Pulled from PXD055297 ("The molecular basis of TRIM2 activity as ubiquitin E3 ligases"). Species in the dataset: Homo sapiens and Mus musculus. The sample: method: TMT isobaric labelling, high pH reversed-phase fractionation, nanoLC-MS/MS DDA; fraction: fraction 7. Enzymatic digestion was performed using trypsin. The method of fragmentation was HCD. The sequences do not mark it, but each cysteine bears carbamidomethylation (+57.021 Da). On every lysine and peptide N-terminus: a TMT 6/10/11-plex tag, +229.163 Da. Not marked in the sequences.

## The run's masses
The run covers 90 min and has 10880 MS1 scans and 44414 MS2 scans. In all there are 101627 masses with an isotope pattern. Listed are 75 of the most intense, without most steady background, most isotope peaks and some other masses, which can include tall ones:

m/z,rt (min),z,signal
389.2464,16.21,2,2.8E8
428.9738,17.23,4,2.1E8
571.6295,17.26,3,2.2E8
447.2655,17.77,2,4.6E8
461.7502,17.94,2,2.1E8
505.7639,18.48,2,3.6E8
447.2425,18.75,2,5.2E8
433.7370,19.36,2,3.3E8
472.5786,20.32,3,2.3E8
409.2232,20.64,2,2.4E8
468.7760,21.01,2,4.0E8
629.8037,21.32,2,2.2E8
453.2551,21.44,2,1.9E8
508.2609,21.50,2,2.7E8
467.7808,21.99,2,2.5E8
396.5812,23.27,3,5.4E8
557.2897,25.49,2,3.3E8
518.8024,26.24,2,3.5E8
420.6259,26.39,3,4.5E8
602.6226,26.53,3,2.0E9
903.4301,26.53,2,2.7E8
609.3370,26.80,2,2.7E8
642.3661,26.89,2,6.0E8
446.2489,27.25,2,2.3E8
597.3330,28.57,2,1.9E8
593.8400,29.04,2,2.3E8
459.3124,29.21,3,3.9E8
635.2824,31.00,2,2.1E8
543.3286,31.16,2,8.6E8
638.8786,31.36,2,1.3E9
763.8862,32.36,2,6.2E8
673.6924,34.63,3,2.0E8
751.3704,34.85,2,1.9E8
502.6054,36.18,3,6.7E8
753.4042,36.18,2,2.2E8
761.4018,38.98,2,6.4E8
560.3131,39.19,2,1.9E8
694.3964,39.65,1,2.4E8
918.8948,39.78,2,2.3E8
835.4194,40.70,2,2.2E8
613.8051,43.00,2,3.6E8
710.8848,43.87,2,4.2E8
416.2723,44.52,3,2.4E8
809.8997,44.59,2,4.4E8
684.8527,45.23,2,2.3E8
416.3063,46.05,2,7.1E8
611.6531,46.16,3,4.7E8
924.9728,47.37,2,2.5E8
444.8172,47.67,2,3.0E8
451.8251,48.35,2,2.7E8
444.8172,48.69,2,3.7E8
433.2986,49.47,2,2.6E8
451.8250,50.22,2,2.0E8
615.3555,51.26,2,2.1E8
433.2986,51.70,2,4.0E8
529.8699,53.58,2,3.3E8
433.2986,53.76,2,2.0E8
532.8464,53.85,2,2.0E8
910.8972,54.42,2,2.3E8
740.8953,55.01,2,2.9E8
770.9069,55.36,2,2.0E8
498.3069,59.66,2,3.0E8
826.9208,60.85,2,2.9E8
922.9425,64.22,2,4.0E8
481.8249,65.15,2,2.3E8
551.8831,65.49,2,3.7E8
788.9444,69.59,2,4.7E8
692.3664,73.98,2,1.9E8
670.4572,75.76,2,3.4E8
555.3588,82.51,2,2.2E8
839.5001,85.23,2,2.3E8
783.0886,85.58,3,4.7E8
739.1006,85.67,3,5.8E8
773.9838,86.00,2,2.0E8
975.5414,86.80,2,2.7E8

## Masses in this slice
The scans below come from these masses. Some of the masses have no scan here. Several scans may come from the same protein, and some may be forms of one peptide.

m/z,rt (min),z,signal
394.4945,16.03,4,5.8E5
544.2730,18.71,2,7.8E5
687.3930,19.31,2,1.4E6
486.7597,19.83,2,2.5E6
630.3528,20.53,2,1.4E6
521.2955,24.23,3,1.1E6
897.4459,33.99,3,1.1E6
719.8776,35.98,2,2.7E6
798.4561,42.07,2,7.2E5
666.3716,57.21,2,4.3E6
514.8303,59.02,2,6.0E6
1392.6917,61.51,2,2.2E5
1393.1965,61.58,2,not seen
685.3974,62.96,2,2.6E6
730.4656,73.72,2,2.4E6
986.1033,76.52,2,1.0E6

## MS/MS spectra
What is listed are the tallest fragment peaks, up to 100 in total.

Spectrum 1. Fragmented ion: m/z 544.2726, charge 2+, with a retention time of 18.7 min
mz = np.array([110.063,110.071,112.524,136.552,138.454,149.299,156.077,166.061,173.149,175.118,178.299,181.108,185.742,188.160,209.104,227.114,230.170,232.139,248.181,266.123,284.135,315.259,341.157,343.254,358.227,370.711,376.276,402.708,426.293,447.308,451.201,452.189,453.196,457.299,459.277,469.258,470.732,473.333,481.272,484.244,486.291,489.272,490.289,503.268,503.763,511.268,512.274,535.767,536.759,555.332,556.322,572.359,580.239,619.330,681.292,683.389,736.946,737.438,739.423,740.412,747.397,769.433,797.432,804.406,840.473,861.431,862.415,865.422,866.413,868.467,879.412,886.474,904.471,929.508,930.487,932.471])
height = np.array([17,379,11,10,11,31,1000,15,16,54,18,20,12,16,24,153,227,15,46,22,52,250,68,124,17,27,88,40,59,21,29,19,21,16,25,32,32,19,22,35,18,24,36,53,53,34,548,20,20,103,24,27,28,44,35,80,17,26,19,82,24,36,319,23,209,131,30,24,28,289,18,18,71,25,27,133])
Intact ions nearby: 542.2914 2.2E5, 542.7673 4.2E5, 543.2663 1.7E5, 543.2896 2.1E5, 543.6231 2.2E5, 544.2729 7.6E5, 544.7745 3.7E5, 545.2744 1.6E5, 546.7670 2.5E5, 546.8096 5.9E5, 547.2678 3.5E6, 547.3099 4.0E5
Peaks accounted for:
imm(H) 110.071
y1 156.077
y2-H2O 209.104
y2 227.114
cleaved tag 230.170
y3-H2O 266.123
y3 284.135
a1 315.259
y4 341.157
b1 343.254
b2-CH4SO 426.293
y5-NH3 452.189
b2 490.289
p-CH4SO²⁺ 512.274
b3-CH4SO 555.332
b3 619.330
y7-CH4SO 681.292
b4-CH4SO 683.389
b5-CH4SO 740.412
b4 747.397
b6-CH4SO 797.432
b5 804.406
b6 861.431
b7-CH4SO 868.467
a7 904.471
b7 932.471
Candidate: IM[Oxidation]EQGGAH
Est. probability: 99%

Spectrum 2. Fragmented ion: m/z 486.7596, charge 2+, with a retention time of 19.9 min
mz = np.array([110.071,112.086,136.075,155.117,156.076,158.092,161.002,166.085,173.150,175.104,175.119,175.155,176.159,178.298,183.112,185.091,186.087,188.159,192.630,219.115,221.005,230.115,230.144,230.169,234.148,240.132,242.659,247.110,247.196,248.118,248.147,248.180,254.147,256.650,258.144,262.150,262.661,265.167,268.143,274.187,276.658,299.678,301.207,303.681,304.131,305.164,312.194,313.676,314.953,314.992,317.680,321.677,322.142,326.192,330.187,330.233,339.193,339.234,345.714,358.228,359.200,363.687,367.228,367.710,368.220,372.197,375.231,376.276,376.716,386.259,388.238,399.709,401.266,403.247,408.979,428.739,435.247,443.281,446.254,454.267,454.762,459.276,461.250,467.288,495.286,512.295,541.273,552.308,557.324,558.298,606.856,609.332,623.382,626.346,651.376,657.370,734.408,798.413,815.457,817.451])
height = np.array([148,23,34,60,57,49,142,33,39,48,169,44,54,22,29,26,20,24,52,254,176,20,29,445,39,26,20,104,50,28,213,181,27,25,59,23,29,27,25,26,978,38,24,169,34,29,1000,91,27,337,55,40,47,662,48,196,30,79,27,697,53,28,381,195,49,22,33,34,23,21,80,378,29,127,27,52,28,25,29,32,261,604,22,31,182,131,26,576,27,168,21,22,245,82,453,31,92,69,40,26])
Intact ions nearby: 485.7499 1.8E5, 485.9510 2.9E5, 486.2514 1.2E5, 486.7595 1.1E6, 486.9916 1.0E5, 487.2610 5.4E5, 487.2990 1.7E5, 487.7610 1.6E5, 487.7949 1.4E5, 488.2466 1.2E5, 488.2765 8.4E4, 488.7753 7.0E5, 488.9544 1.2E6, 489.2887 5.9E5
Peaks accounted for: none
Candidate: unidentified

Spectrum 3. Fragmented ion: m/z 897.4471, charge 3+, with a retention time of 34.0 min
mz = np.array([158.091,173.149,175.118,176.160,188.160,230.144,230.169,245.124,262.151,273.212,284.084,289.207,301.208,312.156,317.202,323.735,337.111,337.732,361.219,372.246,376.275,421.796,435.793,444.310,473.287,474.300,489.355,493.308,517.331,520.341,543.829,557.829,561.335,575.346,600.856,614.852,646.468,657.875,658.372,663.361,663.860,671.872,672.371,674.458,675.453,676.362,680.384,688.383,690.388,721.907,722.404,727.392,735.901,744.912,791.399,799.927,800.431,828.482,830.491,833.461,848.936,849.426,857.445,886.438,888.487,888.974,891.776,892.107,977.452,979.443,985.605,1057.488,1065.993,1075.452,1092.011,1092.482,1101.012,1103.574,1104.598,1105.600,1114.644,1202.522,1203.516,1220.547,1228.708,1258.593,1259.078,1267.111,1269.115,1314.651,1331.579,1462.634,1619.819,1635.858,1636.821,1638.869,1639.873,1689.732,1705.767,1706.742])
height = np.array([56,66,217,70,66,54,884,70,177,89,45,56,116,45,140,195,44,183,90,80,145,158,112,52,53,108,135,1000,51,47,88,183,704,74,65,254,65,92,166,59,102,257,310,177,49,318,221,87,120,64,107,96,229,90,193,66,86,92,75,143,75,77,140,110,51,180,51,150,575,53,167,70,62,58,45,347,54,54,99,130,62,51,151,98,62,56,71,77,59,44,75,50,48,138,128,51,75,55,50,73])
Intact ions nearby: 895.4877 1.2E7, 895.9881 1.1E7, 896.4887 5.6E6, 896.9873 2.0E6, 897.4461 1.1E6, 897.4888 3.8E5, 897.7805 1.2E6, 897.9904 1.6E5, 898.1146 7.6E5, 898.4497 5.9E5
Peaks accounted for:
y1-NH3 158.091
y1 175.118
cleaved tag 230.169
y2-NH3 245.124
y2 262.151
a1 289.207
int PVD 312.156
b1 317.202
b2²⁺ 337.732
y3 361.219
b4²⁺ 435.793
y4 474.300
b5²⁺ 493.308
b6²⁺ 557.829
y5 561.335
b7²⁺ 614.852
a2 646.468
b8-NH3²⁺ 663.361
b8²⁺ 671.872
b8²⁺ iso1 672.371
b2 674.458
y6 676.362
b9-NH3²⁺ 727.392
b9²⁺ 735.901
y7 791.399
b10²⁺ 799.927
b10²⁺ iso1 800.431
b11-NH3²⁺ 848.936
b11²⁺ 857.445
p-NH3³⁺ 891.776
p-NH3³⁺ iso1 892.107
y9 977.452
b5 985.605
y10-NH3 1075.452
y10 1092.482
b6 1114.644
y11-H2O 1202.522
y11-NH3 1203.516
y11 1220.547
b7 1228.708
b19²⁺ 1258.593
y12-NH3 1331.579
y13 1462.634
Candidate: SKPVDENNQQDGEDDSLVSR
Est. probability: 99%

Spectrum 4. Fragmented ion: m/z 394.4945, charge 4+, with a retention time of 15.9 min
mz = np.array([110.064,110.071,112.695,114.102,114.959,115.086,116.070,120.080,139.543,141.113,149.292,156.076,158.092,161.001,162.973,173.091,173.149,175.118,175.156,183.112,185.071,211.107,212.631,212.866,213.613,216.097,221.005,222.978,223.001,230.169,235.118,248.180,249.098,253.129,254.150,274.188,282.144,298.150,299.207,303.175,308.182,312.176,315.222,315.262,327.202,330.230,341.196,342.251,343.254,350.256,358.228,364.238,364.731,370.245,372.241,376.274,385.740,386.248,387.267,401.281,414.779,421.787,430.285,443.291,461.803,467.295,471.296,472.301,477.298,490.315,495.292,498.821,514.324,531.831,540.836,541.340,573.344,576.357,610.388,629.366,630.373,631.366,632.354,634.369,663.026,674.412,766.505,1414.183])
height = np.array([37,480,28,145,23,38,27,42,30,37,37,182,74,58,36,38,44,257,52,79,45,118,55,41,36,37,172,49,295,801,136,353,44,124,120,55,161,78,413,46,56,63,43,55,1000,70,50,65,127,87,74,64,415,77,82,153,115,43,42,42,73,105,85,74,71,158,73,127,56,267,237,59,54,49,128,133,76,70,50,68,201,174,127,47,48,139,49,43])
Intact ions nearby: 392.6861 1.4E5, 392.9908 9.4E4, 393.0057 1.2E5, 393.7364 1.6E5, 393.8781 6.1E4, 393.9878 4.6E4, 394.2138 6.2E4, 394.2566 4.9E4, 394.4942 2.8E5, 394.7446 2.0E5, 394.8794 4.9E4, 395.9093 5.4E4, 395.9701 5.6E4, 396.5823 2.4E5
Peaks accounted for: none
Candidate: not identified

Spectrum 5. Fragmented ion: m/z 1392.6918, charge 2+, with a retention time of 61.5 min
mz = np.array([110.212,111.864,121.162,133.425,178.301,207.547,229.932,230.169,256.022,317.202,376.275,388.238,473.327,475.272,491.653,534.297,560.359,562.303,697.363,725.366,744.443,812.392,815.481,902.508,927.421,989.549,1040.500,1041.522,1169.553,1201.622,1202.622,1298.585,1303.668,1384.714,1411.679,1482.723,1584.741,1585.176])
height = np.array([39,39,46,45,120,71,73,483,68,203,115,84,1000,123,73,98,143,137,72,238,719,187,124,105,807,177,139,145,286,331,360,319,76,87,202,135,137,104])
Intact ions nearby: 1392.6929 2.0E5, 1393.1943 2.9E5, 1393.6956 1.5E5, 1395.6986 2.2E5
Peaks accounted for:
cleaved tag 230.169
b1 317.202
y1 376.275
b2 388.238
y2 473.327
b3 475.272
y3 560.359
b4 562.303
b5 725.366
y5 744.443
b6 812.392
y6 815.481
y7 902.508
b7 927.421
y8 989.549
b8 1040.500
b9 1169.553
y10 1201.622
y10 iso1 1202.622
b10 1298.585
b11 1411.679
b12 1482.723
Candidate: SASSYSDIEEIATPDSSAPSSPK
Est. probability: 99%

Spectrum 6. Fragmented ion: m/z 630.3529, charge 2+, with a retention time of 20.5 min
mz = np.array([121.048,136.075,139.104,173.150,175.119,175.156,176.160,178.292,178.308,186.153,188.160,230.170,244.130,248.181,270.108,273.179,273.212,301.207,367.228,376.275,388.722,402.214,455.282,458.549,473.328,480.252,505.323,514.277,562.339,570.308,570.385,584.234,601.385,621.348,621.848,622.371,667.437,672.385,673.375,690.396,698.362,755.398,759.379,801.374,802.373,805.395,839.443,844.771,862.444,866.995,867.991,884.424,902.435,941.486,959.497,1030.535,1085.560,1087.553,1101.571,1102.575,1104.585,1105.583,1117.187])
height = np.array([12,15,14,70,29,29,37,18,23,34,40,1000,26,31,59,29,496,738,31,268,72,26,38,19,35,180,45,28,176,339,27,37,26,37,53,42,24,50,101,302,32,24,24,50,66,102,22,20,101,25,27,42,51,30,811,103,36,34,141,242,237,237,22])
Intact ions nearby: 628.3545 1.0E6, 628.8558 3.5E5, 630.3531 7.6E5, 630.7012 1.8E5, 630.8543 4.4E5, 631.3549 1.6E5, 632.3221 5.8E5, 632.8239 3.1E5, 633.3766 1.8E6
Peaks accounted for:
cleaved tag 230.170
int PGD 270.108
a1 273.212
b1 301.207
y1 376.275
b3 455.282
y7²⁺ 480.252
y2 505.323
y3 562.339
b4 570.308
int PGDQGE 584.234
p-H2O²⁺ 621.348
p-NH3²⁺ 621.848
y4-H2O 672.385
y4-NH3 673.375
y4 690.396
b5 698.362
y6 862.444
b7 884.424
y7-H2O 941.486
y7 959.497
Candidate: APGDQGEK
Est. probability: 99%

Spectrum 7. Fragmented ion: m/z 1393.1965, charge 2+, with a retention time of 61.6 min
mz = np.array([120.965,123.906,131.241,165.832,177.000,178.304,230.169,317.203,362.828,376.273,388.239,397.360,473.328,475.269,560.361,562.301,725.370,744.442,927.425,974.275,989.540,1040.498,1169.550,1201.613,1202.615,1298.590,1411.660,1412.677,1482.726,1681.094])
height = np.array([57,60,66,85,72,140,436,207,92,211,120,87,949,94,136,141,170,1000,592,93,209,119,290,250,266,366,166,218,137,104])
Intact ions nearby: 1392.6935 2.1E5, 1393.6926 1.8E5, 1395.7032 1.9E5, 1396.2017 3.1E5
Peaks accounted for:
cleaved tag 230.169
b1 317.203
y1 376.273
b2 388.239
y2 473.328
b3 475.269
y3 560.361
b4 562.301
b5 725.370
y5 744.442
b7 927.425
y8 989.540
b8 1040.498
b9 1169.550
y10 1201.613
y10 iso1 1202.615
b10 1298.590
b11 1411.660
b12 1482.726
Candidate: SASSYSDIEEIATPDSSAPSSPK via the M+1 peak
Est. probability: 99%

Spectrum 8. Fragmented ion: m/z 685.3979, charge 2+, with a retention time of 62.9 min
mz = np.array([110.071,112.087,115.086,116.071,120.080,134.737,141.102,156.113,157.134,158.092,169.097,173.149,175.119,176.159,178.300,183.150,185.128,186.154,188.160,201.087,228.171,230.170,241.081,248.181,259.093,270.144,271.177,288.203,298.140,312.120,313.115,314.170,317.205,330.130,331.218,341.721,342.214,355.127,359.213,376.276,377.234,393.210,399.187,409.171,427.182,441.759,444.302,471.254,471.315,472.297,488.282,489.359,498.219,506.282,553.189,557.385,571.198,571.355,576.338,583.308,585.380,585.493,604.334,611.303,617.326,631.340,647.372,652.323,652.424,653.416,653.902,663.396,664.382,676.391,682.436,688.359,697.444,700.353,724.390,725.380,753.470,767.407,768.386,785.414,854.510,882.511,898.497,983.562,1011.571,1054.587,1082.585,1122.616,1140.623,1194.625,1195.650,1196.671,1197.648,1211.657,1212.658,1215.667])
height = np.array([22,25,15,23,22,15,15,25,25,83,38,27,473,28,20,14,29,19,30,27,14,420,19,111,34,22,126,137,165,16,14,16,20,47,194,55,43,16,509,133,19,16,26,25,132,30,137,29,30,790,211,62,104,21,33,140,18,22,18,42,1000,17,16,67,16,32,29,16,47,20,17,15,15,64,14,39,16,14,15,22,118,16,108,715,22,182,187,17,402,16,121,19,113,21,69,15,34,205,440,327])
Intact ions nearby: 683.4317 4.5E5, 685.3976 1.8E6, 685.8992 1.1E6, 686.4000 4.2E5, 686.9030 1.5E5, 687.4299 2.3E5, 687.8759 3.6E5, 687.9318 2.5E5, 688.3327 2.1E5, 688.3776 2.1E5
Peaks accounted for:
imm(R-NH3) 112.087
int PA-CO 141.102
int AL-CO 157.134
y1-NH3 158.092
int PA 169.097
y1 175.119
int AL 185.128
int AE 201.087
cleaved tag 230.170
int EE-H2O 241.081
int EE 259.093
y2-NH3 271.177
y2 288.203
int PAE 298.140
int AEE-H2O 312.120
int EAL 314.170
int AEE 330.130
a1 331.218
y3-NH3 342.214
b1 359.213
y7²⁺ 393.210
int PAEE 427.182
a2 444.302
y4-NH3 471.254
b2 472.297
y4 488.282
int PAEEA 498.219
a3 557.385
b3 585.380
int PAEEAL 611.303
y5 617.326
p-H2O²⁺ 676.391
b4 682.436
y6 688.359
b5 753.470
y7-H2O 767.407
y7-NH3 768.386
y7 785.414
b6 882.511
y8 898.497
b8 1082.585
Candidate: ELIPAEEALR
Est. probability: 99%

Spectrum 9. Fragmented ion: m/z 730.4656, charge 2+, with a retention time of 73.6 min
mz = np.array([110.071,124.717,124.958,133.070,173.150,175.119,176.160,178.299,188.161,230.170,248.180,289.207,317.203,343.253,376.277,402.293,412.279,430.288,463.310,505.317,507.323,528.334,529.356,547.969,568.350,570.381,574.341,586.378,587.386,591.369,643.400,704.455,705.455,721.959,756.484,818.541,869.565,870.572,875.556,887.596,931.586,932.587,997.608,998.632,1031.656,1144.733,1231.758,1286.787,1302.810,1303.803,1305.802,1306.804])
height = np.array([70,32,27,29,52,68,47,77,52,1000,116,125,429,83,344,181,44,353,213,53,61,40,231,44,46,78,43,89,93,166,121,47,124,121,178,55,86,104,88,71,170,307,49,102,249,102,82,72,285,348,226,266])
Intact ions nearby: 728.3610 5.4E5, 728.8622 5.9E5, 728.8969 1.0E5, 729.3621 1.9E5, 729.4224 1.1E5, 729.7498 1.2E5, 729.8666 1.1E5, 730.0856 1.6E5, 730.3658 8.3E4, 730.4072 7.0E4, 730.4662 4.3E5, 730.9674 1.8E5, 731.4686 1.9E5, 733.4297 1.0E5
Peaks accounted for:
cleaved tag 230.170
a1 289.207
b1 317.203
y1 376.277
a2 402.293
b2-H2O 412.279
b2 430.288
y2 463.310
b3 529.356
y3-NH3 574.341
b4 586.378
y3 591.369
b5 643.400
y4 704.455
p-NH3²⁺ 721.959
b6 756.484
b7 869.565
y7 931.586
Candidate: SIVGGLLQSK
Est. probability: 65%
Lower-ranked matches: SLVGGLLQSK, probability 35%

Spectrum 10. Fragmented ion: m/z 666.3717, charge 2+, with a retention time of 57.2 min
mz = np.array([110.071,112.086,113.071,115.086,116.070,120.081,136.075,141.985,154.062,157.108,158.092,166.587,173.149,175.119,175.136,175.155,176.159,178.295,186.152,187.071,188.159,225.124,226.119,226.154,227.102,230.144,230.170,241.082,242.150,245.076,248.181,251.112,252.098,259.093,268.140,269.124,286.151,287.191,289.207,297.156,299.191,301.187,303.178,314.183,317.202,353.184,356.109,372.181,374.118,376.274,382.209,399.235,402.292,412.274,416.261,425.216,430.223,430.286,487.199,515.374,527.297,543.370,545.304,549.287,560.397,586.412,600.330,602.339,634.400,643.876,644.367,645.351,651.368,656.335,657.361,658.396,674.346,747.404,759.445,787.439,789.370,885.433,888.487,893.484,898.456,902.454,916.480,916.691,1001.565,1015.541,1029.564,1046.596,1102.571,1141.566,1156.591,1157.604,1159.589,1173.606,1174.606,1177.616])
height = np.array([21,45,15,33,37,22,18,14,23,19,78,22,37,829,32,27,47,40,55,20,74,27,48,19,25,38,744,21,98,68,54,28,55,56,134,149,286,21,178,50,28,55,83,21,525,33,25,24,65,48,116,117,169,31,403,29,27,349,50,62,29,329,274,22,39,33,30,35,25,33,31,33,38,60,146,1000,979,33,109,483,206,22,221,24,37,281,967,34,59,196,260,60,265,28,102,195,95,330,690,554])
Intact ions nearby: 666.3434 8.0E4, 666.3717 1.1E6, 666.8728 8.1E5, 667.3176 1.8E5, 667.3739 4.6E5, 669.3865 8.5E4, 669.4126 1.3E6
Peaks accounted for:
imm(R-NH3) 112.086
y1-H2O 157.108
y1-NH3 158.092
y1 175.119
cleaved tag 230.170
int EE-H2O 241.082
int LQ 242.150
int DE 245.076
int EE 259.093
y2-NH3 286.151
a1 289.207
y2 303.178
b1 317.202
int DEE-H2O 356.109
int DEE 374.118
y3-NH3 399.235
a2 402.292
b2-H2O 412.274
y3 416.261
b2 430.286
int LDEE 487.199
a3 515.374
y4-H2O 527.297
b3 543.370
y4 545.304
y5-H2O 656.335
p-H2O²⁺ 657.361
b4 658.396
y5 674.346
a5 759.445
b5 787.439
y6 789.370
y7-NH3 885.433
a6 888.487
y7 902.454
b6 916.480
a7 1001.565
y8 1015.541
b7 1029.564
Candidate: SILDEELQR
Est. probability: 99%

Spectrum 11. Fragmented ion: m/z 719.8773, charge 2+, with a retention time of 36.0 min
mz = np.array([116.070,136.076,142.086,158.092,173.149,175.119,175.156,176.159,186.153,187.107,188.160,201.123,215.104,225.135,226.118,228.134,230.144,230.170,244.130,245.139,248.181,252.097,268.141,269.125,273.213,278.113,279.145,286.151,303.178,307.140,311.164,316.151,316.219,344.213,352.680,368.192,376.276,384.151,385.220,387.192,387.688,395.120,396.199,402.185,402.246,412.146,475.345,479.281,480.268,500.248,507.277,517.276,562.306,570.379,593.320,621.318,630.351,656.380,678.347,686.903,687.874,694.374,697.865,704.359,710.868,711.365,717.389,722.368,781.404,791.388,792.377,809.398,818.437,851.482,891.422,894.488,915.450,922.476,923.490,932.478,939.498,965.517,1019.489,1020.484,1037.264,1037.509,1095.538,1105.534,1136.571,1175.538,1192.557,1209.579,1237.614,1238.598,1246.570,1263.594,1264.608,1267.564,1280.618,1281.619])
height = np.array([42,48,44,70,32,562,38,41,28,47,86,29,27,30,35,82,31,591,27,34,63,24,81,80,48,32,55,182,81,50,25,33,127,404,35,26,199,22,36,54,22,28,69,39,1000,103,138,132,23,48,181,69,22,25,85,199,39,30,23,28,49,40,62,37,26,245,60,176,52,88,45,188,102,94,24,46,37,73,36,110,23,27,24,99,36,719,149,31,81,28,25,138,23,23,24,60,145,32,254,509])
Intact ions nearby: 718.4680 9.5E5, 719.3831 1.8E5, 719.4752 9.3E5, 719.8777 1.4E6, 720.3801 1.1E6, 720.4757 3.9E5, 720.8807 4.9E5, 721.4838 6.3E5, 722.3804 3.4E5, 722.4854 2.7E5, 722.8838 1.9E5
Peaks accounted for:
imm(Y) 136.076
y1-NH3 158.092
y1 175.119
int DV-CO 187.107
int SL 201.123
int DV 215.104
int VQ 228.134
cleaved tag 230.170
int YN 278.113
y2-NH3 286.151
y2 303.178
int SLD 316.151
a1 316.219
b1 344.213
y3-NH3 385.220
y3 402.246
a2 479.281
y4-NH3 500.248
b2 507.277
y4 517.276
a3 593.320
b3 621.318
y5 630.351
a4 694.374
b4-H2O 704.359
p-H2O²⁺ 710.868
p-NH3²⁺ 711.365
y6 717.389
b4 722.368
a5 781.404
b5-H2O 791.388
b5-NH3 792.377
b5 809.398
y7 818.437
a6 894.488
y8-NH3 915.450
b6 922.476
y8 932.478
b7-NH3 1020.484
b7 1037.509
y9 1095.538
b8 1136.571
Candidate: NYNTSLDVQR
Est. probability: 99%

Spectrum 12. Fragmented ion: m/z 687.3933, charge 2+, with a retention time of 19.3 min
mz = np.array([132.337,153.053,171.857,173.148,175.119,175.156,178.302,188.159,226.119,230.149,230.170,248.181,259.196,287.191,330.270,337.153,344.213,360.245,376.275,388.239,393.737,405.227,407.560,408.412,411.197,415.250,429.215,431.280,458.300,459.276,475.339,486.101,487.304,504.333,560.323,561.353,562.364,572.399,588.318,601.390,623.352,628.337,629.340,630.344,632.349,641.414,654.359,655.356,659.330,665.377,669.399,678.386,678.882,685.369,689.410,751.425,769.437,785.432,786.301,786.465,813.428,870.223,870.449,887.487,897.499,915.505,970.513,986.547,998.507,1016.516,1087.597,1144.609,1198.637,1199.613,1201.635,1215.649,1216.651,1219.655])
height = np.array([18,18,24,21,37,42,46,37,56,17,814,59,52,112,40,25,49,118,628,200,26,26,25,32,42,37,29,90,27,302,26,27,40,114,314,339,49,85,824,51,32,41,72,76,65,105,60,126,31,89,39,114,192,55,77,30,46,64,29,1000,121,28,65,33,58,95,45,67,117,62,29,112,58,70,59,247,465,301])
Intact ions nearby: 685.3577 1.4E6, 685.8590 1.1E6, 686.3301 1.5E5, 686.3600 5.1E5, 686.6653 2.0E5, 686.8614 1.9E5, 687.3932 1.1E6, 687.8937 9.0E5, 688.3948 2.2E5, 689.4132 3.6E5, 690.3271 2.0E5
Peaks accounted for:
int PQ 226.119
cleaved tag 230.170
a1 259.196
b1 287.191
a2 360.245
y1 376.275
b2 388.239
y5²⁺ 393.737
int PQGQ 411.197
a3 431.280
b3 459.276
y2-NH3 487.304
y2 504.333
a4 560.323
y3 561.353
b4 588.318
p-H2O²⁺ 678.386
p-NH3²⁺ 678.882
b5 685.369
y4 689.410
y5-NH3 769.437
a6 785.432
y5 786.465
b6 813.428
b7 870.449
y6-H2O 897.499
y6 915.505
a8 970.513
y7 986.547
b8 998.507
y8 1087.597
Candidate: GTAEPQGQK
Est. probability: 99%

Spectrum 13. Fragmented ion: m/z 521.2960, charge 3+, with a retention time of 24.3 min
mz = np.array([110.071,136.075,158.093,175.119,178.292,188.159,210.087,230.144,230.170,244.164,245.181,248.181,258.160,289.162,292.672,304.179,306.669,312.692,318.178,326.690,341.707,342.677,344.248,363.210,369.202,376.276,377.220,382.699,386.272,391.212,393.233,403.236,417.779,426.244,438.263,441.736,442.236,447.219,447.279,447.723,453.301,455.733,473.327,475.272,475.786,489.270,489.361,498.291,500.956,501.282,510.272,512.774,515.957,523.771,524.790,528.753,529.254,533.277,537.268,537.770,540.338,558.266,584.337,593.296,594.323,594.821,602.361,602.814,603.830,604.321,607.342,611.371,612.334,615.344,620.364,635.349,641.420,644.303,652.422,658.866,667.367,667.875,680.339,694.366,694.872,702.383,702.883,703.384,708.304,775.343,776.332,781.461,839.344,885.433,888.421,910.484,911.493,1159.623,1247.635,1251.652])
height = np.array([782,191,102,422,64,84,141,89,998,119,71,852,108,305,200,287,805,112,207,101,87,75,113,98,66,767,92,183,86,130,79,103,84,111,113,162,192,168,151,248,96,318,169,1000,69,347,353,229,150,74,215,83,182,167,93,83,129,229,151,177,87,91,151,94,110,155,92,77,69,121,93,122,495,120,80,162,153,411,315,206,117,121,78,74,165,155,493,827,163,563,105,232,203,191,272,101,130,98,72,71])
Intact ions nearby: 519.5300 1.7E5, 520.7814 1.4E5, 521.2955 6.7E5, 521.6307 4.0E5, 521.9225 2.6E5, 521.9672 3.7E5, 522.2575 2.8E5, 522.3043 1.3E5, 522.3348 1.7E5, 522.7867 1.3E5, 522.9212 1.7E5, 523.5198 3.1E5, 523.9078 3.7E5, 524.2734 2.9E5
Peaks accounted for:
imm(H) 110.071
imm(Y) 136.075
cleaved tag 230.170
y2²⁺ 245.181
b2²⁺ 258.160
b3-NH3²⁺ 318.178
b3²⁺ 326.690
y1 376.276
b4-NH3²⁺ 382.699
b1 386.272
b4²⁺ 391.212
b5-NH3²⁺ 447.219
b5²⁺ 455.733
y2 489.361
b2-NH3 498.291
b6-NH3²⁺ 528.753
b6²⁺ 537.268
b6²⁺ iso1 537.770
b3-NH3 635.349
y3 652.422
y4 781.461
Candidate: REHEEYLK
Est. probability: 99%

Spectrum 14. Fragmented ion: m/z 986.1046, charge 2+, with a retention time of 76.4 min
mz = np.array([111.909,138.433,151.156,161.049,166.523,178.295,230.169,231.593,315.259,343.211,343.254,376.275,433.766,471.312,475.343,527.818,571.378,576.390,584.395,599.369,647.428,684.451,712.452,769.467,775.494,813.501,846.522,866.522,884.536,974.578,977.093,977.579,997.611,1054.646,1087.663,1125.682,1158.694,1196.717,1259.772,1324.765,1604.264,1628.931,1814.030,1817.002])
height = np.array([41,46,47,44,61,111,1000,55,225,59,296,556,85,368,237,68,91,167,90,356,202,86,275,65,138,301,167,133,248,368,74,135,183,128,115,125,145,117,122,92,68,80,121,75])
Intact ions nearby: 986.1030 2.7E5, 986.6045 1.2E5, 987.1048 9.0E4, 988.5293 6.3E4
Peaks accounted for:
cleaved tag 230.169
a1 315.259
b1 343.254
y1 376.275
b2 471.312
y2 475.343
a3 571.378
y3 576.390
b3 599.369
y4 647.428
b4 712.452
b5 813.501
y6 846.522
b6-H2O 866.522
b6 884.536
y8 974.578
p-H2O²⁺ 977.093
p-NH3²⁺ 977.579
b8 1054.646
y9 1087.663
b9 1125.682
y10 1158.694
b10 1196.717
b11 1324.765
Candidate: IQQLTALGAAQATVK
Est. probability: 99%

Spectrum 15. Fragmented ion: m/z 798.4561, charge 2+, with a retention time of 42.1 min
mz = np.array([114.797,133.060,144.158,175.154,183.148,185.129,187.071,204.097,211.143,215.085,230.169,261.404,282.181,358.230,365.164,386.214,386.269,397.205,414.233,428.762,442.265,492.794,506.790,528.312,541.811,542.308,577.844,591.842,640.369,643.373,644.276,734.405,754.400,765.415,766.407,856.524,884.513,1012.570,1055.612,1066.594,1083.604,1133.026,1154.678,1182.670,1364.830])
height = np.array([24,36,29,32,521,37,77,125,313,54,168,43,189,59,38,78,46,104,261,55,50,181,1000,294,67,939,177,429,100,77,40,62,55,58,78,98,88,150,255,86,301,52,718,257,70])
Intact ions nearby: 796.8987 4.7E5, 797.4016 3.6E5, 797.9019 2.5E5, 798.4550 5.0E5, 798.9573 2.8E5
Peaks accounted for:
y1 133.060
int PI-CO 183.148
int IA 185.129
y2-NH3 187.071
y2 204.097
int PI 211.143
cleaved tag 230.169
int PIA 282.181
b1 386.269
y4-NH3 397.205
y4 414.233
b6²⁺ 506.790
b7²⁺ 542.308
b8²⁺ 591.842
b9²⁺ 640.369
b3 643.373
b4-NH3 754.400
a5 856.524
b5 884.513
b6 1012.570
a7 1055.612
b7 1083.604
a8 1154.678
b8 1182.670
Candidate: RQEQIQAVPIAN
Est. probability: 99%

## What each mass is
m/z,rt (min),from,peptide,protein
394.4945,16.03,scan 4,unassigned,-
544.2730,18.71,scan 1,IM[Oxidation]EQGGAH,Sulf2
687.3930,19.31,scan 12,GTAEPQGQK,Abhd16a
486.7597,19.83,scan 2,unassigned,-
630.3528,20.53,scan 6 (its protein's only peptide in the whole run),APGDQGEK,Mcam (rests on one peptide)
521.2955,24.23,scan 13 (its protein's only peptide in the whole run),REHEEYLK,Ddrgk1 (rests on one peptide)
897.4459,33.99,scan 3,SKPVDENNQQDGEDDSLVSR,Nup98
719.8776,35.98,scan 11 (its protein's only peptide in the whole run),NYNTSLDVQR,Pdzrn4 (rests on one peptide)
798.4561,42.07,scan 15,RQEQIQAVPIAN,Plec
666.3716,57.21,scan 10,SILDEELQR,Plec
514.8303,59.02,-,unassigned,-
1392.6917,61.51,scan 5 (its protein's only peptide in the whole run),SASSYSDIEEIATPDSSAPSSPK,Nav1 (rests on one peptide)
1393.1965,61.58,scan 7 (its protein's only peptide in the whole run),SASSYSDIEEIATPDSSAPSSPK via the M+1 peak,Nav1 (rests on one peptide)
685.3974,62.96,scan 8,ELIPAEEALR,Plec
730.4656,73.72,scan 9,SIVGGLLQSK (I or L uncertain),Nup98
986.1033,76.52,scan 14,IQQLTALGAAQATVK,Pfdn5

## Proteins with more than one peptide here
- Scans 3 and 9: 2 peptides of Nuclear pore complex protein Nup98-Nup96 (Nup98, Q6PFD9). These scans cover residues 638-657 and 1042-1051 of its 1816 residues.
- Scans 8, 10 and 15: 3 peptides of Plectin (Plec, Q9QXS1). These scans cover residues 1374-1385, 2348-2356 and 3933-3942 of its 4691 residues.